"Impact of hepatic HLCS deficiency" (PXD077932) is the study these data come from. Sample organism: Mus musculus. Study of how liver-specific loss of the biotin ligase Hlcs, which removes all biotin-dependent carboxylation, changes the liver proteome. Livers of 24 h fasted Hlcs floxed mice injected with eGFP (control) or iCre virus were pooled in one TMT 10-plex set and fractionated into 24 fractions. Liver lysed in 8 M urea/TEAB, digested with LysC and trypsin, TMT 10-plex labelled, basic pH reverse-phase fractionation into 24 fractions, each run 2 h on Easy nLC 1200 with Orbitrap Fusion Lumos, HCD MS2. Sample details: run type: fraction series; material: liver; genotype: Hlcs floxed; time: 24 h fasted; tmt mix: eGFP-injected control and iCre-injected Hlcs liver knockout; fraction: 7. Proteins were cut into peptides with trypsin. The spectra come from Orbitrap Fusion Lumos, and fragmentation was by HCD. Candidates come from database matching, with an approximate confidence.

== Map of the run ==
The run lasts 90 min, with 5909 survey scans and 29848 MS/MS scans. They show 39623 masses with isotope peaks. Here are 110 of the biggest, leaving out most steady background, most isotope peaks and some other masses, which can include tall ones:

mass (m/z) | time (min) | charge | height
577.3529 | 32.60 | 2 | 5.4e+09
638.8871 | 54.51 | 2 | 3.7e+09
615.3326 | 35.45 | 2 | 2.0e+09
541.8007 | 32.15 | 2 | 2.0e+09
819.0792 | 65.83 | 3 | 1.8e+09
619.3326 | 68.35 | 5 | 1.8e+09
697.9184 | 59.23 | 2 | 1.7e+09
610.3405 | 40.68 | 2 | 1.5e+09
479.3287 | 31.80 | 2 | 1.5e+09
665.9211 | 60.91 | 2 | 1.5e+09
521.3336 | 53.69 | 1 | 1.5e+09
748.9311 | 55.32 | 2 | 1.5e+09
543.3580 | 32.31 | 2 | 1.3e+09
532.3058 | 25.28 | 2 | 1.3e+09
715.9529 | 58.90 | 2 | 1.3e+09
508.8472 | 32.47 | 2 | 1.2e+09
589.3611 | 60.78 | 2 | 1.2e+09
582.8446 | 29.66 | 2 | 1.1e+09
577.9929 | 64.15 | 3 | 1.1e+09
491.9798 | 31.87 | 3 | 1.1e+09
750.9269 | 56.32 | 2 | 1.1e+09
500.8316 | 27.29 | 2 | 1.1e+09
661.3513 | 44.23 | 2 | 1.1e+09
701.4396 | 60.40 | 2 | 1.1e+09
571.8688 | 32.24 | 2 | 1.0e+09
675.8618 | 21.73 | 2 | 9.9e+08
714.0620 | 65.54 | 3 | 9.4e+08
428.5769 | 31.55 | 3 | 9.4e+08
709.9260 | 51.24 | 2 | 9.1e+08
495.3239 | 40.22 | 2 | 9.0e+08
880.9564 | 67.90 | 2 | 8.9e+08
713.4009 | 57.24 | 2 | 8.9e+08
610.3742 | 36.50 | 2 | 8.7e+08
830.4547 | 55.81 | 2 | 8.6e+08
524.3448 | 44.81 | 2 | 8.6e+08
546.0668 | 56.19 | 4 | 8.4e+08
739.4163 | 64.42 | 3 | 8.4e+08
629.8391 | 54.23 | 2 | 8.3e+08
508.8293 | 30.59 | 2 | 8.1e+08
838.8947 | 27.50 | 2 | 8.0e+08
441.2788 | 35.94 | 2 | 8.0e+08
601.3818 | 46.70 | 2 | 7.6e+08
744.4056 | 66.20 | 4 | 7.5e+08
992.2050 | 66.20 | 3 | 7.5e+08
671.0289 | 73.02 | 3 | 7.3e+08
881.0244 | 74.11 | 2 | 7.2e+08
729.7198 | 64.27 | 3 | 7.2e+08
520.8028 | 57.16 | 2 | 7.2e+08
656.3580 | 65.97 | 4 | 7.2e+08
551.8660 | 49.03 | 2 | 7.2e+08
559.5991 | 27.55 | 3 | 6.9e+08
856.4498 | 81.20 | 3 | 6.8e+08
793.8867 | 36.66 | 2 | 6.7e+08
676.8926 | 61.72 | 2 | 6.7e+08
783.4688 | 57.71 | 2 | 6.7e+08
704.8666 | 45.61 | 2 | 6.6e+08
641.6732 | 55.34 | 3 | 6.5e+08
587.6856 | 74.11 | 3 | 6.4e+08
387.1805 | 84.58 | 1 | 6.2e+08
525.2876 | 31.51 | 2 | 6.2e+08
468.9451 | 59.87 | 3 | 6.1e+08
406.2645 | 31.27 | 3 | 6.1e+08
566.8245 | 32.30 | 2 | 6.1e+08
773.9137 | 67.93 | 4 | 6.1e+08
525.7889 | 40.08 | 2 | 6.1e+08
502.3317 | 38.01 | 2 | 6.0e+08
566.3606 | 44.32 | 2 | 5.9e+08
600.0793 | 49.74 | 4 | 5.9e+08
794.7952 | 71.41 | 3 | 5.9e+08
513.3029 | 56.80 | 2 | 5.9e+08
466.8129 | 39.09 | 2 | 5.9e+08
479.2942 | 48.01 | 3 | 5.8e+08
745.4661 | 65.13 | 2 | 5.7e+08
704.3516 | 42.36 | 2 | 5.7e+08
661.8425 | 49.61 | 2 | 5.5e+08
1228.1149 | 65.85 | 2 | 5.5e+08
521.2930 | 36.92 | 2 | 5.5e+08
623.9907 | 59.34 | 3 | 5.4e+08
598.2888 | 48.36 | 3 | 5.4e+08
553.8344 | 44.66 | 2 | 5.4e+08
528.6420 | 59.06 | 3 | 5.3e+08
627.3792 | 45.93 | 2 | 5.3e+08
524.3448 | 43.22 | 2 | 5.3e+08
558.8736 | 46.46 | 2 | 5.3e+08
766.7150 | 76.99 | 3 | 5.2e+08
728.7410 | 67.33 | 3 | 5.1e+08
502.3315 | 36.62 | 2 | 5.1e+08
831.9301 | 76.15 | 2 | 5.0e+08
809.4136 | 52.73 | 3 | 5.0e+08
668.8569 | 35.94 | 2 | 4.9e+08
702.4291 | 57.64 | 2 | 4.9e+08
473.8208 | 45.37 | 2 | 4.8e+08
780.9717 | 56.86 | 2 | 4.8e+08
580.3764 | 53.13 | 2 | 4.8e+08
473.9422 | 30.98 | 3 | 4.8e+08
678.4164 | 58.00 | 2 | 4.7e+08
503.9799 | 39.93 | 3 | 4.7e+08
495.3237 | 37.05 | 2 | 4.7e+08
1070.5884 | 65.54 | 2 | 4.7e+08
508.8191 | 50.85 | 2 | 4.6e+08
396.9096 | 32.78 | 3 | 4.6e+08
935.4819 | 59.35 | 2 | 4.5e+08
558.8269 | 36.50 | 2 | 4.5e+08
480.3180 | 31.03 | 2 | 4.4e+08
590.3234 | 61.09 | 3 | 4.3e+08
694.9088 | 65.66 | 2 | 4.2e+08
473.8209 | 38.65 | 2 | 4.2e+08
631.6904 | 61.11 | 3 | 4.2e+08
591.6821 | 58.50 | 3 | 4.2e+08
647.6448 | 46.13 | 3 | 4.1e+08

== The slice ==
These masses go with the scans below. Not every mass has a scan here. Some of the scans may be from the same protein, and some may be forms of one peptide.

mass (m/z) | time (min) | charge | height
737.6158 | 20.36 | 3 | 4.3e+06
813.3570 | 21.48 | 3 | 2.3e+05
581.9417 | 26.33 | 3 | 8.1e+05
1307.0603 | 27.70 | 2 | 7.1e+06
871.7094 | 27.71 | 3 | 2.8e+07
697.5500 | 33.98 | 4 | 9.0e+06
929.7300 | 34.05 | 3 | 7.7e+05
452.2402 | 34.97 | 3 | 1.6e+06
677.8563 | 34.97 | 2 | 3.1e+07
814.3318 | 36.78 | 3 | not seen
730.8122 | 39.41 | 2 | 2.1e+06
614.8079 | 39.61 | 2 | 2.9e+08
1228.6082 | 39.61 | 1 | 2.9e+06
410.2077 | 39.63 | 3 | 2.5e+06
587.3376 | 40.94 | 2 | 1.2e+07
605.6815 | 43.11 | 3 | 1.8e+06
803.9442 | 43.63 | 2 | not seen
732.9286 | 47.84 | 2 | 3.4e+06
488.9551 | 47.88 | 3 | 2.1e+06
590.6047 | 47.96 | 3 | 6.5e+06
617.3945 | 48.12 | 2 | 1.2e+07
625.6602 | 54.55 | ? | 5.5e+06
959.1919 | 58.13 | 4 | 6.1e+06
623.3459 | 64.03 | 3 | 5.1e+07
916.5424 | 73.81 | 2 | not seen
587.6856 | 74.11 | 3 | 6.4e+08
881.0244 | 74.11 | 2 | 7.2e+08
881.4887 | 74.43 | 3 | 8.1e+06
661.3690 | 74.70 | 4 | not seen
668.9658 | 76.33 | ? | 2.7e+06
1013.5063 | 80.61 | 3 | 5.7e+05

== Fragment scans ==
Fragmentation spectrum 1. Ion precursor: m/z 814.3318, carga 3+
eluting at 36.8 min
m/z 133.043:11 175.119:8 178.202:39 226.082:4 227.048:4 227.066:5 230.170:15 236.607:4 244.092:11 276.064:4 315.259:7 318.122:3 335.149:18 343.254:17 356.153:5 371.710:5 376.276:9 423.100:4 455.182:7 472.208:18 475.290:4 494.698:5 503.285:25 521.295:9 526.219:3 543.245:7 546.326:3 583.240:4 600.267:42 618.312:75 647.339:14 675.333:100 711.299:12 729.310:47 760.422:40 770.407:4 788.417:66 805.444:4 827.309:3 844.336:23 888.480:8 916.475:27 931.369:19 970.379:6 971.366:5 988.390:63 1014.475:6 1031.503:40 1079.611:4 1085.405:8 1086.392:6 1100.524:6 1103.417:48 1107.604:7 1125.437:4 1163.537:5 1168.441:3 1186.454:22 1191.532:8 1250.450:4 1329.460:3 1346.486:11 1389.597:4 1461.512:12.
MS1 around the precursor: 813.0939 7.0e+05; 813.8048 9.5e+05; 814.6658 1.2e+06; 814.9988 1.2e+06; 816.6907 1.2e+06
Leading candidate: [TMT6plex]-LC[Carbamidomethyl]N[Deamidated]GIQDC[Carbamidomethyl]M[Oxidation]DGSDEGAHC[Carbamidomethyl]R (prob. 99%)
Source protein: Prolow-density lipoprotein receptor-related protein 1 (Lrp1, Q91ZX7)
Assignments:
ion	m/z
b(4)+	675.33
b(3)+	618.31
b(5)+	788.42
y(9)+	988.39
y(10)+	1103.42
y(6)+	729.31
y(5)+	600.27
b(7)+	1031.50
a(5)+	760.42
b(6)+	916.48
b(2)+	503.29
y(7)+	844.34
y(11)-CH4SO+	1186.45
y(8)+	931.37
y(3)+	472.21
y(2)+	335.15
b(1)+	343.25
tag ion	230.17
a(4)+	647.34
y(13)-CH4SO+	1461.51
y(6)-H2O+	711.30
int QD	244.09
y(12)-CH4SO+	1346.49
imm. C(cam)	133.04
y(1)+	175.12
b(8)+	1191.53
a(6)+	888.48
y(10)-H2O+	1085.41
y(3)-NH3+	455.18
y(4)+	543.25
a(1)+	315.26
y(9)-H2O+	970.38
y(10)-NH3+	1086.39
b(7)-NH3+	1014.48
a(8)+	1163.54
y(9)-NH3+	971.37
y(6)-H2O++	356.15
y(9)++	494.70
y(3)++	236.61
int C[Carbamidomethyl]N[Deamidated]	276.06
y(11)+	1250.45
int DC[Carbamidomethyl]M[Oxidation]	423.10
a(2)+	475.29
b(10)-CH4SO+	1389.60
y(5)-NH3+	583.24
b(5)-H2O+	770.41
y(2)-NH3+	318.12
y(7)-NH3+	827.31
y(4)-NH3+	526.22

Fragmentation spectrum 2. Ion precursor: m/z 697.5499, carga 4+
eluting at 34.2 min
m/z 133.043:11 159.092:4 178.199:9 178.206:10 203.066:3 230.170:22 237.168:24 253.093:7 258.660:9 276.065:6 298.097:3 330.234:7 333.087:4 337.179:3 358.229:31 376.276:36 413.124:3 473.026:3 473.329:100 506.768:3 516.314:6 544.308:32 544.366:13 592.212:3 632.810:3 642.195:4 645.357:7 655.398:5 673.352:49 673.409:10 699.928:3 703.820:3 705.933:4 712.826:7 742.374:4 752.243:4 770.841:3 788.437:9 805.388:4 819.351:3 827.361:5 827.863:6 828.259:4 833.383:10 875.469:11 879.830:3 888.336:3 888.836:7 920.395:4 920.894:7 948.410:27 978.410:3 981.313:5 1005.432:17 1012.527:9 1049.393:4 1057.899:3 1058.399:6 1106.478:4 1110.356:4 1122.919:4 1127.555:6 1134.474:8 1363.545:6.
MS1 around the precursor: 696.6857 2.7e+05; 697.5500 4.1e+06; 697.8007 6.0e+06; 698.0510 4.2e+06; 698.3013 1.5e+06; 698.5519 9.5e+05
Leading candidate: [TMT6plex]-QWEC[Carbamidomethyl]DGENDC[Carbamidomethyl]HDHSDEAPK[TMT6plex] (prob. 99%)
Source protein: Prolow-density lipoprotein receptor-related protein 1 (Lrp1, Q91ZX7)
Assignments:
ion	m/z
y(2)+	473.33
b(3)+	673.35
y(1)+	376.28
b(2)+	544.31
b(1)+	358.23
b(5)+	948.41
y(2)++	237.17
tag ion	230.17
b(6)+	1005.43
y(3)+	544.37
y(6)+	875.47
imm. C(cam)	133.04
y(4)+	673.41
b(4)+	833.38
y(7)+	1012.53
y(5)+	788.44
b(7)+	1134.47
a(3)+	645.36
int HD	253.09
y(14)++ isotope	920.89
a(1)+	330.23
y(10)++	712.83
y(12)++ isotope	827.86
a(2)+	516.31
b(9)+	1363.55
y(8)+	1127.56
int C[Carbamidomethyl]D	276.07
b(15)++ isotope	1058.40
y(4)-H2O+	655.40
y(12)++	827.36
imm. W	159.09
y(14)++	920.40
a(4)+	805.39
int C[Carbamidomethyl]DG	333.09
a(7)+	1106.48
y(10)-H2O++	703.82
int C[Carbamidomethyl]H	298.10
int DC[Carbamidomethyl]H	413.12
int SD	203.07
b(12)++	888.34
y(9)++	632.81
y(7)++	506.77
b(15)++	1057.90

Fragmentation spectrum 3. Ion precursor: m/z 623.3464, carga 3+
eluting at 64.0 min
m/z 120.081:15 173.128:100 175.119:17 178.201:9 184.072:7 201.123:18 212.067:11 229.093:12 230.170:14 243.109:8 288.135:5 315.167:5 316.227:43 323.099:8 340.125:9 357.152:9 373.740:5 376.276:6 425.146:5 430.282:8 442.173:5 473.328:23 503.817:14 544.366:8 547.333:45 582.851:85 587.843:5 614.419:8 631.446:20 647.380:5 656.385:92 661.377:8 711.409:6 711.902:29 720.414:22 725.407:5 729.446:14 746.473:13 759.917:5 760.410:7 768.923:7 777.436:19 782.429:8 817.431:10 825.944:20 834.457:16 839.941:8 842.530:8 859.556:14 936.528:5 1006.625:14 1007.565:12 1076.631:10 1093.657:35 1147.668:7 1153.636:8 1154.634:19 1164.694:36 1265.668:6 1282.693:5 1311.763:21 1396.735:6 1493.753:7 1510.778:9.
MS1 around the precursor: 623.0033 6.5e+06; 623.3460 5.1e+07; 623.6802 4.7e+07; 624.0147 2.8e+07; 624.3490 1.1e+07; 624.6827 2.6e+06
Leading candidate: SLNNQFASFIDK[TMT6plex]VR (prob. 99%)
Source protein: Keratin, type II cytoskeletal 1 (KRT1, P04264, Homo sapiens) (or a close relative), a common contaminant
Assignments:
ion	m/z
a(2)+	173.13
y(9)++	656.39
y(8)++	582.85
y(7)++	547.33
y(3)++	316.23
y(8)+	1164.69
y(7)+	1093.66
y(10)-NH3++	711.90
y(10)++	720.41
y(9)+	1311.76
y(3)+	631.45
y(12)-NH3++	825.94
y(11)++	777.44
b(2)+	201.12
y(1)+	175.12
y(12)++	834.46
imm. F	120.08
y(6)++	503.82
tag ion	230.17
y(6)+	1006.63
y(4)-NH3+	729.45
y(5)+	859.56
y(4)+	746.47
int NN	229.09
y(7)-NH3+	1076.63
int NNQ	357.15
y(3)-NH3+	614.42
int NQ	243.11
y(5)++	430.28
y(5)-NH3+	842.53
y(8)-NH3+	1147.67
y(11)-NH3++	768.92
y(10)-H2O++	711.41
y(4)++	373.74
b(3)+	315.17
y(9)-H2O++	647.38

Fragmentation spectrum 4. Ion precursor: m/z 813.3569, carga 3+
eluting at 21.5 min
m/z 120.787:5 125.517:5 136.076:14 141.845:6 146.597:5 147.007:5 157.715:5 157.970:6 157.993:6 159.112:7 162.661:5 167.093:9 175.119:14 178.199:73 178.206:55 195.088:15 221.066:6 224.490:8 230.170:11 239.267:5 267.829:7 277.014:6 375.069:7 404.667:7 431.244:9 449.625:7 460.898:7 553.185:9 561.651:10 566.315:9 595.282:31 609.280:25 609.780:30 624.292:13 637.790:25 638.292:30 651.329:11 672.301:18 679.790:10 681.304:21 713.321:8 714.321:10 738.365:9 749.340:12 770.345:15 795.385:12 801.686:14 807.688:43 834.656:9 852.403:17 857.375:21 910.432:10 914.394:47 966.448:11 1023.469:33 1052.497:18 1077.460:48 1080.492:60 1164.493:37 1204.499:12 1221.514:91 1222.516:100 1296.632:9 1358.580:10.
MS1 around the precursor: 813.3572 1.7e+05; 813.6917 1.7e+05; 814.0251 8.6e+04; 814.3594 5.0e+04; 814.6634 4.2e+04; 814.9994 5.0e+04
Leading candidate: [TMT6plex]-GGSYGSGGGGGGHGSYGSGSSSGGYR (prob. 99%)
Source protein: Keratin, type II cytoskeletal 1 (KRT1, P04264, Homo sapiens) (or a close relative), a common contaminant
Assignments:
ion	m/z
y(13)+ isotope	1222.52
y(13)+	1221.51
b(12)+	1080.49
y(11)+	1077.46
y(10)+	914.39
prec-NH3+++	807.69
y(12)+	1164.49
b(11)+	1023.47
b(14)++ isotope	638.29
b(13)++ isotope	609.78
b(14)++	637.79
b(13)++	609.28
y(9)+	857.38
b(15)++	681.30
a(12)+	1052.50
b(15)-H2O++	672.30
b(8)+	852.40
int GH	195.09
y(8)+	770.35
imm. Y	136.08
y(1)+	175.12
b(7)+	795.39
b(10)+	966.45
b(5)+	651.33
tag ion	230.17
y(14)+	1358.58
y(14)++	679.79
b(6)+	738.37
int GH-CO	167.09
b(3)+	431.24
y(7)+	713.32

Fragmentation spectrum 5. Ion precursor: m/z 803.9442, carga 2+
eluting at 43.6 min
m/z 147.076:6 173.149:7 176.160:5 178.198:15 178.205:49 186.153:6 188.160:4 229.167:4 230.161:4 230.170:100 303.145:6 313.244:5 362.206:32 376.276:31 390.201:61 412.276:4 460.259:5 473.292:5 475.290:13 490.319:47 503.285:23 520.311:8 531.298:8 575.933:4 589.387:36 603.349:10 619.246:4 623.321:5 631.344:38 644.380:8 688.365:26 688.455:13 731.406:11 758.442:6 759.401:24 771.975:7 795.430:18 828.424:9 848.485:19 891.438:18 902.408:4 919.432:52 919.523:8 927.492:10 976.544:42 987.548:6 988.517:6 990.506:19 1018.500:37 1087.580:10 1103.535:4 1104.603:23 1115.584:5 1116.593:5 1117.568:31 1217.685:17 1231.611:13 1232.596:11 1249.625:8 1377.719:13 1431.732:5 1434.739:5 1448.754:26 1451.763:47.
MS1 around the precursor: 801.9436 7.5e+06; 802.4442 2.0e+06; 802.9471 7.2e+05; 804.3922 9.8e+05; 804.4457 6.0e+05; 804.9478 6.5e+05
Leading candidate: [TMT6plex]-C[Carbamidomethyl]LQGAC[Carbamidomethyl]VVNK[TMT6plex] (prob. 99%)
Source protein: Prolow-density lipoprotein receptor-related protein 1 (Lrp1, Q91ZX7)
Assignments:
ion	m/z
tag ion	230.17
b(1)+	390.20
b(6)+	919.43
y(2)+	490.32
y(7)+	976.54
b(3)+	631.34
b(7)+	1018.50
y(3)+	589.39
a(1)+	362.21
y(1)+	376.28
b(8)+	1117.57
b(4)+	688.37
b(5)+	759.40
b(2)+	503.29
y(8)+	1104.60
y(5)+	848.49
a(7)+	990.51
a(6)+	891.44
prec-NH3++	795.43
y(9)+	1217.69
b(9)+	1231.61
y(4)+	688.46
a(2)+	475.29
a(5)+	731.41
a(3)+	603.35
y(8)-NH3+	1087.58
y(6)+	919.52
y(2)-NH3+	473.29
b(6)-NH3+	902.41

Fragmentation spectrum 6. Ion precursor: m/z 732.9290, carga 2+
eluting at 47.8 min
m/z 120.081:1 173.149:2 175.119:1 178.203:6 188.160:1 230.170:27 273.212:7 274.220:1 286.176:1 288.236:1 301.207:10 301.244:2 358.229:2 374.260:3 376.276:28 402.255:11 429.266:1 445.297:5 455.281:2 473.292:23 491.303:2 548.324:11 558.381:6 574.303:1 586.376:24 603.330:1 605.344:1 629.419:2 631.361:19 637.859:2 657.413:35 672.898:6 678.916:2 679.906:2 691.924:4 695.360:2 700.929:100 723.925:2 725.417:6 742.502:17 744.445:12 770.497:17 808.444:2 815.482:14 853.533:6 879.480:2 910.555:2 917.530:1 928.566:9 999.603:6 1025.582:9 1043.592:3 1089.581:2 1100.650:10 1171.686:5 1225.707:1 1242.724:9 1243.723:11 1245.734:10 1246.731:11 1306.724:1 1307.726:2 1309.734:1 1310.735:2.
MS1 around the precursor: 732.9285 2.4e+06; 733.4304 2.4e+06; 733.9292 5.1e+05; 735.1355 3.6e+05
Leading candidate: [TMT6plex]-ATALAIM[Oxidation]GDK[TMT6plex] (prob. 99%)
Source protein: Prolow-density lipoprotein receptor-related protein 1 (Lrp1, Q91ZX7)
Assignments:
ion	m/z
prec-CH4SO++	700.93
b(5)+	657.41
y(1)+	376.28
tag ion	230.17
b(4)+	586.38
b(3)+	473.29
y(4)-CH4SO+	631.36
b(6)+	770.50
a(6)+	742.50
y(6)-CH4SO+	815.48
y(5)-CH4SO+	744.45
b(2)+	402.26
y(3)+	548.32
b(1)+	301.21
y(9)-CH4SO+	1100.65
b(9)-CH4SO+	1025.58
y(7)-CH4SO+	928.57
a(1)+	273.21
y(8)-CH4SO+	999.60
a(4)+	558.38
b(7)-CH4SO+	853.53
a(3)+	445.30
a(2)+	374.26
a(5)+	629.42
y(6)+	879.48
b(3)-H2O+	455.28
b(9)+	1089.58
y(5)+	808.44
y(4)+	695.36
prec-H2O++	723.93
b(8)-CH4SO+	910.56
y(2)+	491.30
b(7)+	917.53
int TAL	286.18

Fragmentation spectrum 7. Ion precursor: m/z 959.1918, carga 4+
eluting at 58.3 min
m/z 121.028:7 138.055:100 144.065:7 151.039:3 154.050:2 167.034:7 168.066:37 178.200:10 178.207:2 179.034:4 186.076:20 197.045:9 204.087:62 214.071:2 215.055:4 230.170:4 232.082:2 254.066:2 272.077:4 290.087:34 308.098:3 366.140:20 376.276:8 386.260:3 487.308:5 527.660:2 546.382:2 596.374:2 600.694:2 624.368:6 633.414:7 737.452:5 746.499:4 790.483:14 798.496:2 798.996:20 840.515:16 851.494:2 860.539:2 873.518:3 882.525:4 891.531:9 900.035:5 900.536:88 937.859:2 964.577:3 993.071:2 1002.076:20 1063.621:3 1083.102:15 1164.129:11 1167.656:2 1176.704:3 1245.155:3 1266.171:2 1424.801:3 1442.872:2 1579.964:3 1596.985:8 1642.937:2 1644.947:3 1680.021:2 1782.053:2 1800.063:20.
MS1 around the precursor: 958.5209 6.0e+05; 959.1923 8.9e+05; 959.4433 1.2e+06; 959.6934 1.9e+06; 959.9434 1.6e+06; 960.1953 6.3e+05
Leading candidate: [TMT6plex]-GVTHLN[Glycan:HexNAc4Hex5NeuGc2]ISGLK[TMT6plex] (prob. 90%)
Source protein: Prolow-density lipoprotein receptor-related protein 1 (Lrp1, Q91ZX7)
Assignments:
ion	m/z
oxonium HexNAc fragment	138.06
Y1++	900.54
oxonium HexNAc	204.09
oxonium HexNAc-2H2O	168.07
oxonium NeuGc-H2O	290.09
oxonium HexHexNAc	366.14
Y1+	1800.06
Y2++	1002.08
Y0++	799.00
oxonium HexNAc-H2O	186.08
Y3++	1083.10
Y4++	1164.13
y(1)+	376.28
Y0+	1596.99
y(4)+	633.41
oxonium HexNAc fragment	144.07
b(4)+	624.37
b(3)+	487.31
b(5)+	737.45
tag ion	230.17
y(5)+	746.50
oxonium NeuGc	308.10
Y5++	1245.16
b(7)+	964.58
b(2)+	386.26
y(3)+	546.38
b(6)+	851.49
y(6)+	860.54
Y1+++	600.69
a(4)+	596.37

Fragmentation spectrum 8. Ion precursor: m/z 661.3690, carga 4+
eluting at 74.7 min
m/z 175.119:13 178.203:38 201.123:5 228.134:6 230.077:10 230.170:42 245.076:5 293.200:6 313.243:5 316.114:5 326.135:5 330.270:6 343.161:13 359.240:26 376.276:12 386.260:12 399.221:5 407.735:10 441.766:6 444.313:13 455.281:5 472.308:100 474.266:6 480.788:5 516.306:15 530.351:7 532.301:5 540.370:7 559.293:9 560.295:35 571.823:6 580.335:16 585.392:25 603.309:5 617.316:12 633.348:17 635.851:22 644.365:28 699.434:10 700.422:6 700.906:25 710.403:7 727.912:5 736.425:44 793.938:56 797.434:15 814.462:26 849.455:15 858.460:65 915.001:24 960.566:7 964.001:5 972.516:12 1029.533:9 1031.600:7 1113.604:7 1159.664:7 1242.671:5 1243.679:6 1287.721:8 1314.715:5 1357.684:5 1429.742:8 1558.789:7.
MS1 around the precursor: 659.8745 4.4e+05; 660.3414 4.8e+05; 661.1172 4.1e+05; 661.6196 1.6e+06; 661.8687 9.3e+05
Leading candidate: NK[TMT6plex]LNDLEDALQQAK[TMT6plex]EDLAR (prob. 99%)
Source protein: Keratin, type II cytoskeletal 1 (KRT1, P04264, Homo sapiens) (or a close relative), a common contaminant
Assignments:
ion	m/z
b(2)+	472.31
y(13)++	858.46
y(12)++	793.94
y(11)++	736.43
tag ion	230.17
y(9)++	644.37
y(3)+	359.24
b(5)+	814.46
b(3)+	585.39
y(10)++	700.91
y(14)++	915.00
y(9)-NH3++	635.85
y(8)++	580.34
y(7)++	516.31
y(13)-H2O++	849.46
b(5)-NH3+	797.43
a(2)+	444.31
int LND	343.16
y(1)+	175.12
y(15)++	972.52
int ND	230.08
b(4)+	699.43
b(5)++	407.74
y(16)++	1029.53
y(9)+	1287.72
y(8)+	1159.66
y(6)+	960.57
y(7)+	1031.60
y(8)-NH3++	571.82
int LN	228.13
y(4)+	474.27
int K[TMT6plex]LND	700.42
b(3)++	293.20
y(11)-NH3++	727.91
b(5)-NH3++	399.22
y(5)+	603.31
int EDA	316.11
y(6)++	480.79
b(2)-NH3+	455.28
y(15)-NH3++	964.00
int ED	245.08

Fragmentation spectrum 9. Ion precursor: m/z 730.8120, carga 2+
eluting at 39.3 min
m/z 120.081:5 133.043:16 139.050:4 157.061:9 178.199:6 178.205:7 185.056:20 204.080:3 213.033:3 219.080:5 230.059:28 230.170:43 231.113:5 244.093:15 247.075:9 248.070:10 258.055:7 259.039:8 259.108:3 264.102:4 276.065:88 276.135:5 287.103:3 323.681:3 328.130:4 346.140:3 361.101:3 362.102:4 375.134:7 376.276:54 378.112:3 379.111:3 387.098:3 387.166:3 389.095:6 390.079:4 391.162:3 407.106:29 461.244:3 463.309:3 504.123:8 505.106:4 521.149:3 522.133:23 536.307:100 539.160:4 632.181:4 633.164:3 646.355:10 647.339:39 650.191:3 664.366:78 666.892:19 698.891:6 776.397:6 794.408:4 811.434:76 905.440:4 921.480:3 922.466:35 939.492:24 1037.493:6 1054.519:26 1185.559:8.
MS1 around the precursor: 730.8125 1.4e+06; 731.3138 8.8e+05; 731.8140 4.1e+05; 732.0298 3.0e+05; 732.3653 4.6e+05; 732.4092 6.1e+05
Leading candidate: C[Carbamidomethyl]DMDQFQC[Carbamidomethyl]K[TMT6plex] (prob. 99%)
Source protein: Prolow-density lipoprotein receptor-related protein 1 (Lrp1, Q91ZX7)
Assignments:
ion	m/z
y(2)+	536.31
b(2)+	276.07
y(3)+	664.37
y(4)+	811.43
y(1)+	376.28
tag ion	230.17
y(3)-NH3+	647.34
y(5)-NH3+	922.47
b(3)+	407.11
y(6)+	1054.52
y(5)+	939.49
b(4)+	522.13
a(1)+	133.04
int DQ	244.09
a(2)+	248.07
y(3)-H2O+	646.36
int DM	247.08
y(7)+	1185.56
b(4)-H2O+	504.12
int MDQ	375.13
b(2)-H2O+	258.06
b(3)-H2O+	389.10
y(6)-NH3+	1037.49
int DM-CO	219.08
imm. F	120.08
int QF	276.14
int DMD	362.10
y(4)-NH3+	794.41
b(5)-H2O+	632.18
a(3)+	379.11
int DQF	391.16
b(5)+	650.19
b(5)-NH3+	633.16

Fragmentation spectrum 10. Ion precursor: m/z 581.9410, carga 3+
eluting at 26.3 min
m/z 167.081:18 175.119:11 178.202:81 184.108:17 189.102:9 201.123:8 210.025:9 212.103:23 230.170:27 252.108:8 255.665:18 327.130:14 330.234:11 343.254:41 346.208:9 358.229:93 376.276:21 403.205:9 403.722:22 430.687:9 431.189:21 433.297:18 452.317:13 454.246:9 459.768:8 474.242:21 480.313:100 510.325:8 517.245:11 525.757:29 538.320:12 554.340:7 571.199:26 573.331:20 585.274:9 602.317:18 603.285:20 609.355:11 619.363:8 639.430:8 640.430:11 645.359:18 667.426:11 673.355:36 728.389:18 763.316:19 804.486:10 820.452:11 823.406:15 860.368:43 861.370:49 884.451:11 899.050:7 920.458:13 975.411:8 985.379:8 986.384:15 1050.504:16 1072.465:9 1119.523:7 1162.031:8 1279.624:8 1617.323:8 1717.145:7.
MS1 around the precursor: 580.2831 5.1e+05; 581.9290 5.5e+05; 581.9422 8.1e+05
Leading candidate: [TMT6plex]-QPM[Oxidation]APNPC[Carbamidomethyl]EANGGR (prob. 99%)
Source protein: Prolow-density lipoprotein receptor-related protein 1 (Lrp1, Q91ZX7)
Assignments:
ion	m/z
b(1)+	358.23
y(8)+	860.37
b(4)+	673.36
tag ion	230.17
y(5)+	474.24
y(6)+	603.29
y(7)+	763.32
a(4)+	645.36
b(3)+	602.32
b(3)-CH4SO+	538.32
b(4)-CH4SO+	609.36
a(1)+	330.23
y(1)+	175.12
b(6)-CH4SO+	820.45
b(6)+	884.45
y(6)-H2O+	585.27
y(4)+	403.21
y(8)++	430.69

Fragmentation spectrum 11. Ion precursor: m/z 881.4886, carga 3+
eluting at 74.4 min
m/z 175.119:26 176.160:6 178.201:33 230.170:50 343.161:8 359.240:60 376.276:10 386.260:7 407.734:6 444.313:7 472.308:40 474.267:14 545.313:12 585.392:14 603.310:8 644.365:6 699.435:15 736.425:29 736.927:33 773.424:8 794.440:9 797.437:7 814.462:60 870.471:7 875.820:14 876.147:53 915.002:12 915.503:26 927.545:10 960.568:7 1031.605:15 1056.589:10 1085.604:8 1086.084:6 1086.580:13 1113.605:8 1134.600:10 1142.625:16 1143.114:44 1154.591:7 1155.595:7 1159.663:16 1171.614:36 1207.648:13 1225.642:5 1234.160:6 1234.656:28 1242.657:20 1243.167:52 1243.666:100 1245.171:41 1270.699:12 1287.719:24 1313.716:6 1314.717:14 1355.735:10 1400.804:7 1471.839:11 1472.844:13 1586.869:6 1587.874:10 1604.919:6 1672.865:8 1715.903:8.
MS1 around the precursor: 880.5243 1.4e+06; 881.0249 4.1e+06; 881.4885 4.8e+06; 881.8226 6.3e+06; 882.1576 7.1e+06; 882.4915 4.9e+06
Same neutral mass as scan 8, in a different charge state and at about the same time. Recurring here: scan 8's y(5)+, y(6)+, y(7)+, y(8)+, y(9)+, y(9)++, y(11)++ and y(14)++.
Leading candidate: NK[TMT6plex]LNDLEDALQQAK[TMT6plex]EDLAR (prob. 99%)
Source protein: Keratin, type II cytoskeletal 1 (KRT1, P04264, Homo sapiens) (or a close relative), a common contaminant
Assignments:
ion	m/z
y(3)+	359.24
b(5)+	814.46
tag ion	230.17
b(2)+	472.31
b(8)+	1171.61
y(11)++ isotope	736.93
y(11)++	736.43
y(14)++ isotope	915.50
y(1)+	175.12
y(9)+	1287.72
b(9)+	1242.66
y(8)+	1159.66
b(4)+	699.44
y(7)+	1031.61
prec-NH3+++	875.82
b(3)+	585.39
y(4)+	474.27
y(11)+ isotope	1472.84
y(17)++ isotope	1086.58
y(14)++	915.00
y(9)-NH3+	1270.70
y(11)+	1471.84
b(10)+	1355.74
b(7)+	1056.59
y(12)+ isotope	1587.87
b(6)+	927.55
int LND	343.16
y(13)+	1715.90
y(5)+	603.31
y(10)+	1400.80
y(6)+	960.57
b(8)-NH3+ isotope	1155.60
b(8)-NH3+	1154.59
b(5)-NH3+	797.44
a(2)+	444.31
b(5)++	407.73
y(12)+	1586.87
y(9)++	644.37
y(17)++	1086.08

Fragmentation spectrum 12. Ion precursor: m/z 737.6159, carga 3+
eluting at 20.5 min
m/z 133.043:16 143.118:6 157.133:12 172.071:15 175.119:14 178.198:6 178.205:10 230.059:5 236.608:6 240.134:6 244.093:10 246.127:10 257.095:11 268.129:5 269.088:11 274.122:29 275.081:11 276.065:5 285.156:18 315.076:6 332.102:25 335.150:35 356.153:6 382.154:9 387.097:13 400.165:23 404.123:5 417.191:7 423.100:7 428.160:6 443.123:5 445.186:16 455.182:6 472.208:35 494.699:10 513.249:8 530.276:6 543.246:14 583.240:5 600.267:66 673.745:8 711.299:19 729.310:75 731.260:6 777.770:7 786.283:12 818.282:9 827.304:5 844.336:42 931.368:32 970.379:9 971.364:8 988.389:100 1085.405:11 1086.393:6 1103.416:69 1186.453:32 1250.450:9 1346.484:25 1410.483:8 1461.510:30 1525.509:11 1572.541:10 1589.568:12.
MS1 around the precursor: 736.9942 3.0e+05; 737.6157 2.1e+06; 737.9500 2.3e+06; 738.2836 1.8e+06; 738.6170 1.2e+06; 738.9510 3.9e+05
Against scan 1, the neutral mass is about 230.15 Da lighter. The peaks in common include scan 1's y(5)+, y(6)+, y(7)+, y(8)+, y(9)+, y(9)++, y(10)+ and y(11)+. Moved by the same mass: that scan's b(4)+ to 445.19.
Leading candidate: LC[Carbamidomethyl]NGIQDC[Carbamidomethyl]M[Oxidation]DGSDEGAHC[Carbamidomethyl]R (prob. 99%)
Source protein: Prolow-density lipoprotein receptor-related protein 1 (Lrp1, Q91ZX7)
Assignments:
ion	m/z
y(9)+	988.39
y(6)+	729.31
y(10)+	1103.42
y(5)+	600.27
y(7)+	844.34
y(2)+	335.15
y(3)+	472.21
y(11)-CH4SO+	1186.45
y(8)+	931.37
y(13)-CH4SO+	1461.51
b(2)+	274.12
y(12)-CH4SO+	1346.48
int C[Carbamidomethyl]NG	332.10
y(6)-H2O+	711.30
int NGI	285.16
imm. C(cam)	133.04
b(4)+	445.19
int NG	172.07
y(1)+	175.12
y(4)+	543.25
y(14)-CH4SO+	1589.57
int C[Carbamidomethyl]N	275.08
y(10)-H2O+	1085.41
y(13)+	1525.51
int QD	244.09
a(2)+	246.13
y(9)++	494.70
y(14)-H2O++	818.28
y(9)-H2O+	970.38
y(11)+	1250.45
y(12)+	1410.48
y(9)-NH3+	971.36
a(4)+	417.19
int DC[Carbamidomethyl]M[Oxidation]	423.10
y(3)-NH3+	455.18
y(10)-NH3+	1086.39
y(6)-H2O++	356.15
y(3)++	236.61
b(4)-NH3+	428.16
y(5)-NH3+	583.24
int DC[Carbamidomethyl]	276.07
int QDC[Carbamidomethyl]	404.12

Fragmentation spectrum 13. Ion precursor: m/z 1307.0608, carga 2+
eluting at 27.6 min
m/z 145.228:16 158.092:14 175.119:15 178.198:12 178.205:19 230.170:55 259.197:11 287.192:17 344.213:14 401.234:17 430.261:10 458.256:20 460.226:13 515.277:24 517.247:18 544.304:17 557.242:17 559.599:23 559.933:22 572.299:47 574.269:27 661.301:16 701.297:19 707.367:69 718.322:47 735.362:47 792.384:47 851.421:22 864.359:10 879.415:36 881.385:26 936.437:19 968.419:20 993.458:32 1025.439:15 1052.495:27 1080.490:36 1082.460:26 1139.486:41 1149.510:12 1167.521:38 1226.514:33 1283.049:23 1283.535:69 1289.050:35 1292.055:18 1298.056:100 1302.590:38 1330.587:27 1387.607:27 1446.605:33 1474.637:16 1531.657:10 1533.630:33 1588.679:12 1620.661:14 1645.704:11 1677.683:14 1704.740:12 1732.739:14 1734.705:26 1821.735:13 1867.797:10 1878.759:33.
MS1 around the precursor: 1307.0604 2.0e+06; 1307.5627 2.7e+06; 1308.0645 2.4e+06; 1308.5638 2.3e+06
Leading candidate: [TMT6plex]-GGGGGGYGSGGSSYGSGGGSYGSGGGGGGGR (prob. 99%)
Source protein: Keratin, type II cytoskeletal 1 (KRT1, P04264, Homo sapiens) (or a close relative), a common contaminant
Assignments:
ion	m/z
prec-H2O++	1298.06
a(7)+	707.37
y(17)+	1283.54
tag ion	230.17
y(10)+	718.32
b(7)+	735.36
b(6)+	572.30
b(8)+	792.38
y(15)+	1139.49
b(13)+	1167.52
a(14)+	1302.59
b(9)+	879.42
b(12)+	1080.49
y(24)+	1878.76
y(19)+	1533.63
y(16)+	1226.51
y(18)+	1446.61
b(11)+	993.46
a(12)+	1052.50
y(8)+	574.27
b(14)+	1330.59
b(15)+	1387.61
y(14)+	1082.46
y(11)+	881.39
y(22)+	1734.71
b(5)+	515.28
a(9)+	851.42
y(12)+	968.42
b(4)+	458.26
b(10)+	936.44
y(10)-NH3+	701.30
y(7)+	517.25
a(6)+	544.30
y(8)-NH3+	557.24
b(1)+	287.19
b(3)+	401.23
b(16)+	1474.64
y(9)+	661.30
y(13)+	1025.44
y(1)+	175.12
y(1)-NH3+	158.09
y(20)+	1620.66
y(21)+	1677.68
b(2)+	344.21
b(20)+	1732.74
y(6)+	460.23
y(23)+	1821.74
b(18)+	1588.68
a(20)+	1704.74
b(13)-H2O+	1149.51
b(19)+	1645.70
a(1)+	259.20
y(11)-NH3+	864.36
b(17)+	1531.66
a(4)+	430.26

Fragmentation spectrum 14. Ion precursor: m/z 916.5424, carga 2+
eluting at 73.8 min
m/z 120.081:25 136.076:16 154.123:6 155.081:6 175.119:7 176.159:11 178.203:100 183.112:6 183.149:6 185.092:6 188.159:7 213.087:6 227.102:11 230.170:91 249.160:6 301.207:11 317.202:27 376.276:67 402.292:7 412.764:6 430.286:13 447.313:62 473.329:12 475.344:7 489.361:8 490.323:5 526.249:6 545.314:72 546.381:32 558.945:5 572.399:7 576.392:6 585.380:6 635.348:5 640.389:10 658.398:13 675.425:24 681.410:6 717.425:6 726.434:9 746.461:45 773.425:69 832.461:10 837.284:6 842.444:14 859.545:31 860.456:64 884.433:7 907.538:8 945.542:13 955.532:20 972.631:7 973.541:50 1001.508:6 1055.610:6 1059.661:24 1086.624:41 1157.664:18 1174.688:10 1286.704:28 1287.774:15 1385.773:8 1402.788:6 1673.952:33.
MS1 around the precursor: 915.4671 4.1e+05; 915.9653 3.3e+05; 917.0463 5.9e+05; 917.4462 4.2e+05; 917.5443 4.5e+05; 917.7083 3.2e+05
Leading candidate: [TMT6plex]-SLDLDSIIAEVK[TMT6plex]A (prob. 99%)
Source protein: Keratin, type II cytoskeletal 1 (KRT1, P04264, Homo sapiens) (or a close relative), a common contaminant
Assignments:
ion	m/z
tag ion	230.17
b(3)+	545.31
b(5)+	773.43
b(6)+	860.46
y(2)+	447.31
b(7)+	973.54
y(5)+	746.46
b(8)+	1086.62
y(3)+	546.38
y(6)+	859.55
b(10)+	1286.70
b(1)+	317.20
y(4)+	675.43
y(8)+	1059.66
b(7)-H2O+	955.53
b(9)+	1157.66
y(10)+	1287.77
b(6)-H2O+	842.44
a(7)+	945.54
b(4)+	658.40
b(2)+	430.29
a(6)+	832.46
y(9)+	1174.69
b(4)-H2O+	640.39
prec-H2O++	907.54
b(11)+	1385.77
a(2)+	402.29
y(7)+	972.63
y(11)+	1402.79

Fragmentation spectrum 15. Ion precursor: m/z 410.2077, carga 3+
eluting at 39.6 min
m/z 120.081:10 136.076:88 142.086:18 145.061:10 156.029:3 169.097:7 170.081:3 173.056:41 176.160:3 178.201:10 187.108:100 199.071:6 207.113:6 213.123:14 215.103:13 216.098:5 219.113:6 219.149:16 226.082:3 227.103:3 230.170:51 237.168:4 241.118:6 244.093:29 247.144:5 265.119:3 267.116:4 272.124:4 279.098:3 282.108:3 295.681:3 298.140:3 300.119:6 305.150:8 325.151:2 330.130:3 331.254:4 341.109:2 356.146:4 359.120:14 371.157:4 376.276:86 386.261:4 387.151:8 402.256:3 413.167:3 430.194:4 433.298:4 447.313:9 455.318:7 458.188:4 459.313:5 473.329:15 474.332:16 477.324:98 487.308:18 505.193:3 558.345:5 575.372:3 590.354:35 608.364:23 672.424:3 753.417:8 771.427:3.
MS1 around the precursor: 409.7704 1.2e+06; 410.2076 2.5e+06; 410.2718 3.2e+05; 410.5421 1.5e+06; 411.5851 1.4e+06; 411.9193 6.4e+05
Leading candidate: DVDGAYMTK[TMT6plex] (prob. 99%)
Source protein: Keratin, type II cytoskeletal 1 (KRT1, P04264, Homo sapiens) (or a close relative), a common contaminant
Assignments:
ion	m/z
a(2)+	187.11
y(2)+	477.32
imm. Y	136.08
y(1)+	376.28
tag ion	230.17
int DG	173.06
y(3)-H2O+	590.35
int DGA	244.09
y(3)+	608.36
b(2)+	215.10
int DG-CO	145.06
y(4)-H2O+	753.42
b(4)+	387.15
y(2)-H2O+	459.31
a(5)+	430.19
int VDG	272.12
b(5)+	458.19
y(4)+	771.43
b(3)+	330.13
y(3)-H2O++	295.68

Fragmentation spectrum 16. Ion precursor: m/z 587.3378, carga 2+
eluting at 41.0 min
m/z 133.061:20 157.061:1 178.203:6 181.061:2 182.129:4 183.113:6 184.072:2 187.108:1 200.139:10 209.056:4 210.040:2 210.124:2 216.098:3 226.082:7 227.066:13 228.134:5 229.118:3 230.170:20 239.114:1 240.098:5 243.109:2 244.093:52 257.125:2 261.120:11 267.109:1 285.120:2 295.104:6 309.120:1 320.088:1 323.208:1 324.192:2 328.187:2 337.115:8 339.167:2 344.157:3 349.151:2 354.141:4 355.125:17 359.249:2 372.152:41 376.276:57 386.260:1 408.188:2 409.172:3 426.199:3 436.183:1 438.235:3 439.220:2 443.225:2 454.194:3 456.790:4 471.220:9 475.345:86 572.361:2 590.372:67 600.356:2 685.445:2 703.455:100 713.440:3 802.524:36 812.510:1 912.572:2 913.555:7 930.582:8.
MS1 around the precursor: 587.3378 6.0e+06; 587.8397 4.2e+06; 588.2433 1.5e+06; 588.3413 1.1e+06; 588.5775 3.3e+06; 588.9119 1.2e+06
Leading candidate: DQQVLDVK[TMT6plex] (prob. 99%)
Source protein: SUMO-activating enzyme subunit 2 (Uba2, Q9Z1F9)
Assignments:
ion	m/z
y(4)+	703.46
y(2)+	475.35
y(3)+	590.37
y(1)+	376.28
b(2)+	244.09
b(3)+	372.15
y(5)+	802.52
tag ion	230.17
b(3)-NH3+	355.13
b(2)-NH3+	227.07
int QV-CO	200.14
b(4)+	471.22
y(6)+	930.58
b(2)-H2O+	226.08
y(6)-NH3+	913.56
int QV	228.13
y(6)-H2O++	456.79
b(3)-H2O+	354.14
int LD	229.12
b(4)-NH3+	454.19
a(3)+	344.16
a(2)+	216.10
y(6)-H2O+	912.57
y(3)-H2O+	572.36
int VLD	328.19
y(4)-H2O+	685.45
int QQ	257.13
a(4)+	443.23
y(1)-NH3+	359.25

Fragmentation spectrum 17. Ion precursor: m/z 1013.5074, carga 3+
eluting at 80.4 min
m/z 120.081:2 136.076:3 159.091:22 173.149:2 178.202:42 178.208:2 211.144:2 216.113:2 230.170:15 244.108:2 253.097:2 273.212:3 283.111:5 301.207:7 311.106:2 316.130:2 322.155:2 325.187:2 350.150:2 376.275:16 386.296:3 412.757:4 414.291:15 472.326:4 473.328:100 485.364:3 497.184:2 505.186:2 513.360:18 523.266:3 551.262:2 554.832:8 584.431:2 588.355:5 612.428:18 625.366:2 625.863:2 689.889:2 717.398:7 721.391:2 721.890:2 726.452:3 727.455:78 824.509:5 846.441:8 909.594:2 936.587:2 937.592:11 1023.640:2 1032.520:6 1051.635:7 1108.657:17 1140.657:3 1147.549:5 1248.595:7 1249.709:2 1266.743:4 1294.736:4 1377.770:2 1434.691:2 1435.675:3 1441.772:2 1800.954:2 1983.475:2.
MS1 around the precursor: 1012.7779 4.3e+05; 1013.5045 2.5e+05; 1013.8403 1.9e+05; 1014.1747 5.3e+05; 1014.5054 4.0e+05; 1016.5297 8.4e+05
Leading candidate: [TMT6plex]-AIVVDPLNGWM[Oxidation]YWTDWEEDPK[TMT6plex] (prob. 99%)
Source protein: Prolow-density lipoprotein receptor-related protein 1 (Lrp1, Q91ZX7)
Assignments:
ion	m/z
y(2)+	473.33
b(5)+	727.46
imm. W	159.09
b(3)+	513.36
b(4)+	612.43
b(9)+	1108.66
y(1)+	376.28
b(2)+	414.29
tag ion	230.17
b(7)+	937.59
y(5)+	846.44
b(8)+	1051.64
b(1)+	301.21
y(8)+	1248.60
y(4)+	717.40
y(6)+	1032.52
b(6)+	824.51
y(7)+	1147.55
y(3)+	588.36
int M[Oxidation]Y-CO	283.11
b(10)+	1294.74
a(10)+	1266.74
a(2)+	386.30
imm. Y	136.08
a(3)+	485.36
a(1)+	273.21
b(11)-CH4SO+	1377.77
int NGWM[Oxidation]	505.19
int PLN	325.19
int WM[Oxidation]Y	497.18
a(7)+	909.59
int M[Oxidation]Y	311.11
b(11)+	1441.77
a(4)+	584.43
int YW	350.15
int PL	211.14
int GW-CO	216.11
int GW	244.11
int YW-CO	322.16
int WE	316.13
a(8)+	1023.64

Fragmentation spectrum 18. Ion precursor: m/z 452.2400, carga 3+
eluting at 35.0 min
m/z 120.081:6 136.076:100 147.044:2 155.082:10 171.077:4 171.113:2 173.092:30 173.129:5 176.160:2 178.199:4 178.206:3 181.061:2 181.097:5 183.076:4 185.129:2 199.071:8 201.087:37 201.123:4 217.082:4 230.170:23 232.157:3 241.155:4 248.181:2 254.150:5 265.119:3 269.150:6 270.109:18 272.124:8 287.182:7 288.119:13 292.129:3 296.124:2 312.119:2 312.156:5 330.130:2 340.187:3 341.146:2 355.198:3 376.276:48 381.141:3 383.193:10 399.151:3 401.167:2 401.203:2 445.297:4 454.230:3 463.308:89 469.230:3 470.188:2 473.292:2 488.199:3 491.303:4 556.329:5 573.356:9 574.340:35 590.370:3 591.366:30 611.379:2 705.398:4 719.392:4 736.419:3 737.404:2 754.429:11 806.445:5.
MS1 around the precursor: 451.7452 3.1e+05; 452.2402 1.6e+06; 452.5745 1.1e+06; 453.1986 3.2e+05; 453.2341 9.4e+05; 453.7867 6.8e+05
Leading candidate: AEAESLYQSK[TMT6plex] (prob. 99%)
Source protein: Keratin, type II cytoskeletal 1 (KRT1, P04264, Homo sapiens) (or a close relative), a common contaminant
Assignments:
ion	m/z
imm. Y	136.08
y(2)+	463.31
y(1)+	376.28
b(2)+	201.09
y(3)-NH3+	574.34
a(2)+	173.09
y(3)+	591.37
tag ion	230.17
int AES-H2O	270.11
int AES	288.12
y(4)+	754.43
y(3)-H2O+	573.36
b(3)+	272.12
int ES-H2O	199.07
y(3)-H2O++	287.18
int SL-CO	173.13
y(2)-H2O+	445.30
int ES	217.08
int SL	201.12
b(2)-H2O+	183.08
y(2)++	232.16
y(4)-H2O+	736.42
int YQ	292.13
b(5)+	488.20
y(4)-NH3+	737.40
int EAE-H2O	312.12
b(5)-H2O+	470.19
int AESL	401.20
int EAE	330.13
b(4)+	401.17

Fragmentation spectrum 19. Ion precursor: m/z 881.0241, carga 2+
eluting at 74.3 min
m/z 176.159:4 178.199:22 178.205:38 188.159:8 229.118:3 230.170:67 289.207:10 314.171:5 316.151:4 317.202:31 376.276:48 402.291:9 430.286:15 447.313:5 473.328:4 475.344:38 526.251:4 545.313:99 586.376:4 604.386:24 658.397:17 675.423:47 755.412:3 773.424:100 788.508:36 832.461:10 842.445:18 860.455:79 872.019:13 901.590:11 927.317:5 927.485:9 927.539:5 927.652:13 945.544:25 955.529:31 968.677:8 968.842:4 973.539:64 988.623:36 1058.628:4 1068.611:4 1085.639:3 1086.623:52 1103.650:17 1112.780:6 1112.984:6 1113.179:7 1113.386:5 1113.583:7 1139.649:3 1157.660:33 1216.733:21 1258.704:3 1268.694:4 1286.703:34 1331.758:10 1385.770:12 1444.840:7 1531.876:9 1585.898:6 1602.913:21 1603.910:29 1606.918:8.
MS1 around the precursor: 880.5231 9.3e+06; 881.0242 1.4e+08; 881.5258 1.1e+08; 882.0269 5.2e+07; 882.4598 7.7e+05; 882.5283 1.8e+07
Compared with scan 14, this peptide measures about 71.04 Da lighter. The peaks in common include scan 14's b(4)+, b(5)+, b(6)+, b(7)+, b(8)+, b(9)+, b(10)+ and b(11)+. Moved by the same mass: that scan's y(2)+ to 376.28 (y(1)+ here), y(3)+ to 475.34 (y(2)+ here), y(4)+ to 604.39 (y(3)+ here), y(5)+ to 675.42 (y(4)+ here), y(6)+ to 788.51 (y(5)+ here).
Leading candidate: [TMT6plex]-SLDLDSIIAEVK[TMT6plex] (prob. 99%)
Source protein: Keratin, type II cytoskeletal 1 (KRT1, P04264, Homo sapiens) (or a close relative), a common contaminant
Assignments:
ion	m/z
b(5)+	773.42
b(3)+	545.31
b(6)+	860.46
tag ion	230.17
b(7)+	973.54
b(8)+	1086.62
y(1)+	376.28
y(4)+	675.42
y(2)+	475.34
y(7)+	988.62
y(5)+	788.51
b(10)+	1286.70
b(9)+	1157.66
b(1)+	317.20
b(7)-H2O+	955.53
a(7)+	945.54
y(3)+	604.39
y(9)+	1216.73
b(6)-H2O+	842.45
b(4)+	658.40
y(8)+	1103.65
b(2)+	430.29
prec-H2O++	872.02
b(11)+	1385.77
y(6)+	901.59
a(1)+	289.21
y(10)+	1331.76
a(6)+	832.46
a(2)+	402.29
y(11)+	1444.84
int IAE	314.17
b(10)-H2O+	1268.69
a(8)+	1058.63
b(8)-H2O+	1068.61
y(3)-H2O+	586.38
int LDS	316.15
b(9)-H2O+	1139.65
b(5)-H2O+	755.41
a(10)+	1258.70
int LD	229.12
y(8)-H2O+	1085.64

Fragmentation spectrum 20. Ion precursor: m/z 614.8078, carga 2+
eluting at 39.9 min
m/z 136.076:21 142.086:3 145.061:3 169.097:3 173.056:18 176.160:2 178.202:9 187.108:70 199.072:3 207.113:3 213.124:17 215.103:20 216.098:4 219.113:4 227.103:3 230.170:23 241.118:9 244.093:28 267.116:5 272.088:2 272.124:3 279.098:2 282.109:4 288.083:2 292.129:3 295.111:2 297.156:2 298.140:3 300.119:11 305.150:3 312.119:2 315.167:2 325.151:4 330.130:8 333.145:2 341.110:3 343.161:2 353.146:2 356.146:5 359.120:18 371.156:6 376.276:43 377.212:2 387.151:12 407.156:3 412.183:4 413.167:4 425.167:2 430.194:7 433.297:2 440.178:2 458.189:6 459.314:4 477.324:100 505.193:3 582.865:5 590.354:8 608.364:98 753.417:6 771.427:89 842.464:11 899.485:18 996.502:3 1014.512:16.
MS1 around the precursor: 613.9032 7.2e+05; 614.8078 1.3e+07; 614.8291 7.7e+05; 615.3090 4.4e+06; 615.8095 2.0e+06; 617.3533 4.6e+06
The same neutral mass as scan 15, at another charge and at about the same time. Shared peaks include scan 15's b(2)+, b(3)+, b(4)+, b(5)+, y(1)+, y(2)+, y(3)+ and y(4)+.
Leading candidate: DVDGAYMTK[TMT6plex] (prob. 99%)
Source protein: Keratin, type II cytoskeletal 1 (KRT1, P04264, Homo sapiens) (or a close relative), a common contaminant
Assignments:
ion	m/z
y(2)+	477.32
y(3)+	608.36
y(4)+	771.43
a(2)+	187.11
y(1)+	376.28
int DGA	244.09
tag ion	230.17
imm. Y	136.08
b(2)+	215.10
y(6)+	899.49
int DG	173.06
y(7)+	1014.51
b(4)+	387.15
y(5)+	842.46
b(3)+	330.13
y(3)-H2O+	590.35
a(5)+	430.19
y(4)-H2O+	753.42
b(5)+	458.19
int YM-CO	267.12
y(2)-H2O+	459.31
int DGAY	407.16
int GAY	292.13
int VDG	272.12
y(7)-H2O+	996.50
int DG-CO	145.06
b(3)-H2O+	312.12
int YM	295.11
y(4)-H2O++	377.21
b(5)-H2O+	440.18
int VDGA	343.16

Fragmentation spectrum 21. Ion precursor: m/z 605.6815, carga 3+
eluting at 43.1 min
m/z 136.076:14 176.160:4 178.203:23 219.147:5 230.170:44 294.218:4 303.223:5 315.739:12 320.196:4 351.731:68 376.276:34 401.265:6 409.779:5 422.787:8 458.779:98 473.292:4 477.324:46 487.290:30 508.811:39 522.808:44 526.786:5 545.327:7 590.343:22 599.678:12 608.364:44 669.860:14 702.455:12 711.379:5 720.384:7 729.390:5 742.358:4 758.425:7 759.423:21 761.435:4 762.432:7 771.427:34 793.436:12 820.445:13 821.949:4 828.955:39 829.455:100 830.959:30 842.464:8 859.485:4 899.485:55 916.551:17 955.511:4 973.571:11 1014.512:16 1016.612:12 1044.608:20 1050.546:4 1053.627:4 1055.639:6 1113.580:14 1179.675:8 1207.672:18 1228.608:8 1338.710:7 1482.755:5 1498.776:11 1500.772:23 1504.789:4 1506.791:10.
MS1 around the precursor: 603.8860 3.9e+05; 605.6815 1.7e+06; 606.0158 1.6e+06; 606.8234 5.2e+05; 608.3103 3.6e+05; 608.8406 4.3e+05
Relative to scan 15, this peptide measures about 586.42 Da heavier. Shared peaks include scan 15's y(1)+, y(2)+, y(3)+ and y(4)+. Moved by the same mass: scan 15's b(3)+ to 916.55 (b(4)+ here), b(4)+ to 973.57 (b(5)+ here), b(5)+ to 1044.61 (b(6)+ here).
Leading candidate: [TMT6plex]-K[TMT6plex]DVDGAYMTK[TMT6plex] (prob. 99%)
Source protein: Keratin, type II cytoskeletal 1 (KRT1, P04264, Homo sapiens) (or a close relative), a common contaminant
Assignments:
ion	m/z
b(4)++	458.78
b(2)++	351.73
y(6)+	899.49
y(2)+	477.32
b(6)++	522.81
y(3)+	608.36
tag ion	230.17
y(4)+	771.43
y(1)+	376.28
b(5)++	487.29
b(6)+	1044.61
b(7)+	1207.67
b(4)+	916.55
y(7)+	1014.51
imm. Y	136.08
b(8)++	669.86
y(8)+	1113.58
a(6)+	1016.61
b(2)+	702.46
prec-H2O+++	599.68
b(5)+	973.57
y(5)+	842.46
a(7)+	1179.68
y(9)+	1228.61
b(8)+	1338.71
b(9)++	720.38
b(3)++	401.27
b(9)-H2O++	711.38
b(1)++	294.22

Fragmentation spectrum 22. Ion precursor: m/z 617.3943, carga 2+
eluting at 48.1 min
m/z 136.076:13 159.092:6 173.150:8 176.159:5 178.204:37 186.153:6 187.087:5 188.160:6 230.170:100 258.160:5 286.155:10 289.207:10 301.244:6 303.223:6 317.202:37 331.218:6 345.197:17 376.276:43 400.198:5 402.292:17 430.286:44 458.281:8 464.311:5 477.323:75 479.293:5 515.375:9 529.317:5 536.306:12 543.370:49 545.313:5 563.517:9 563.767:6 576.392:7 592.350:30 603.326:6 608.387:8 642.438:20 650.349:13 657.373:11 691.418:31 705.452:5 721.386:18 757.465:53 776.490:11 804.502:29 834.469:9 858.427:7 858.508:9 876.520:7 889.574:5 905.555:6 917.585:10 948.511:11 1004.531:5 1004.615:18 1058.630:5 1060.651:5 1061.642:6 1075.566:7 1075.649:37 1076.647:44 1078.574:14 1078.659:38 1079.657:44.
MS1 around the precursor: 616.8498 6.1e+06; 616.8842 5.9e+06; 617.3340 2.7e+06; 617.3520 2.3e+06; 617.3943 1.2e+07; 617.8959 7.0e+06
Leading candidate: [TMT6plex]-SIIVDTK[TMT6plex] (prob. 99%)
Source protein: Prolow-density lipoprotein receptor-related protein 1 (Lrp1, Q91ZX7)
Assignments:
ion	m/z
tag ion	230.17
y(2)+	477.32
b(5)+	757.47
b(3)+	543.37
b(2)+	430.29
y(1)+	376.28
b(1)+	317.20
y(4)+	691.42
y(3)+	592.35
y(5)+	804.50
b(4)+	642.44
a(2)+	402.29
y(6)+	917.59
a(1)+	289.21
b(6)+	858.51
a(3)+	515.38
prec-H2O++	608.39

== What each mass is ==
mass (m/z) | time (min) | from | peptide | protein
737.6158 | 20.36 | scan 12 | LC[Carbamidomethyl]NGIQDC[Carbamidomethyl]M[Oxidation]DGSDEGAHC[Carbamidomethyl]R | Lrp1
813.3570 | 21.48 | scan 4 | [TMT6plex]-GGSYGSGGGGGGHGSYGSGSSSGGYR | KRT1 of Homo sapiens (or a close relative), a contaminant
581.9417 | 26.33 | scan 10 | [TMT6plex]-QPM[Oxidation]APNPC[Carbamidomethyl]EANGGR | Lrp1
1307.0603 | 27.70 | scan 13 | [TMT6plex]-GGGGGGYGSGGSSYGSGGGSYGSGGGGGGGR | KRT1 of Homo sapiens (or a close relative), a contaminant
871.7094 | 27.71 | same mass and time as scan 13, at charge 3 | [TMT6plex]-GGGGGGYGSGGSSYGSGGGSYGSGGGGGGGR | KRT1 of Homo sapiens (or a close relative), a contaminant
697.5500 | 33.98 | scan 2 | [TMT6plex]-QWEC[Carbamidomethyl]DGENDC[Carbamidomethyl]HDHSDEAPK[TMT6plex] | Lrp1
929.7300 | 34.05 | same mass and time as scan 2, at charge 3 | [TMT6plex]-QWEC[Carbamidomethyl]DGENDC[Carbamidomethyl]HDHSDEAPK[TMT6plex] | Lrp1
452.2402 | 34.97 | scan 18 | AEAESLYQSK[TMT6plex] | KRT1 of Homo sapiens (or a close relative), a contaminant
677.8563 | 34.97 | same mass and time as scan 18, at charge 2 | AEAESLYQSK[TMT6plex] | KRT1 of Homo sapiens (or a close relative), a contaminant
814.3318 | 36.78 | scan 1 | [TMT6plex]-LC[Carbamidomethyl]N[Deamidated]GIQDC[Carbamidomethyl]M[Oxidation]DGSDEGAHC[Carbamidomethyl]R | Lrp1
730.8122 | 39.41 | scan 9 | C[Carbamidomethyl]DMDQFQC[Carbamidomethyl]K[TMT6plex] | Lrp1
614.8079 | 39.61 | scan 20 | DVDGAYMTK[TMT6plex] | KRT1 of Homo sapiens (or a close relative), a contaminant
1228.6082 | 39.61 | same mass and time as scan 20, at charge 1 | DVDGAYMTK[TMT6plex] | KRT1 of Homo sapiens (or a close relative), a contaminant
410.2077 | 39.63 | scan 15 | DVDGAYMTK[TMT6plex] | KRT1 of Homo sapiens (or a close relative), a contaminant
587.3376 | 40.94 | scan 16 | DQQVLDVK[TMT6plex] | Uba2
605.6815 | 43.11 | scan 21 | [TMT6plex]-K[TMT6plex]DVDGAYMTK[TMT6plex] | KRT1 of Homo sapiens (or a close relative), a contaminant
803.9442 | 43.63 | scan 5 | [TMT6plex]-C[Carbamidomethyl]LQGAC[Carbamidomethyl]VVNK[TMT6plex] | Lrp1
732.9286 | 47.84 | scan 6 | [TMT6plex]-ATALAIM[Oxidation]GDK[TMT6plex] | Lrp1
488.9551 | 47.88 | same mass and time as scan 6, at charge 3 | [TMT6plex]-ATALAIM[Oxidation]GDK[TMT6plex] | Lrp1
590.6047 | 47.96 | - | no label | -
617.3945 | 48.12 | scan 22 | [TMT6plex]-SIIVDTK[TMT6plex] | Lrp1
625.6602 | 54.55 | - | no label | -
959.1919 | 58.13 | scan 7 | [TMT6plex]-GVTHLN[Glycan:HexNAc4Hex5NeuGc2]ISGLK[TMT6plex] | Lrp1
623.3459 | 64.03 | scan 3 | SLNNQFASFIDK[TMT6plex]VR | KRT1 of Homo sapiens (or a close relative), a contaminant
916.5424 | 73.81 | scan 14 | [TMT6plex]-SLDLDSIIAEVK[TMT6plex]A | KRT1 of Homo sapiens (or a close relative), a contaminant
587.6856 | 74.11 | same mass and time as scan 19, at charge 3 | [TMT6plex]-SLDLDSIIAEVK[TMT6plex] | KRT1 of Homo sapiens (or a close relative), a contaminant
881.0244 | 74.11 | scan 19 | [TMT6plex]-SLDLDSIIAEVK[TMT6plex] | KRT1 of Homo sapiens (or a close relative), a contaminant
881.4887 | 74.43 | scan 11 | NK[TMT6plex]LNDLEDALQQAK[TMT6plex]EDLAR | KRT1 of Homo sapiens (or a close relative), a contaminant
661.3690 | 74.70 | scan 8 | NK[TMT6plex]LNDLEDALQQAK[TMT6plex]EDLAR | KRT1 of Homo sapiens (or a close relative), a contaminant
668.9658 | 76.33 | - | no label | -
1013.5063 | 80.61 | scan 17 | [TMT6plex]-AIVVDPLNGWM[Oxidation]YWTDWEEDPK[TMT6plex] | Lrp1

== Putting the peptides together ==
- Scans 1, 2, 5, 6, 7, 9, 10, 12, 17 and 22: 9 peptides of Prolow-density lipoprotein receptor-related protein 1 (Lrp1, Q91ZX7). These scans cover residues 92-110, 653-673, 1534-1547, 1790-1799, 2876-2894, 3182-3188, 3614-3622, 3949-3959 and 4348-4357 of its 4545 residues.
- Scans 3, 4, 8, 11, 13, 14, 15, 18, 19, 20 and 21: 9 peptides of Keratin, type II cytoskeletal 1 (KRT1, P04264, Homo sapiens), a common contaminant. These scans cover residues 186-199, 289-298, 344-356, 367-376, 442-460, 519-549 and 563-588 of its 644 residues. 2 of the peptides could also come from a close relative.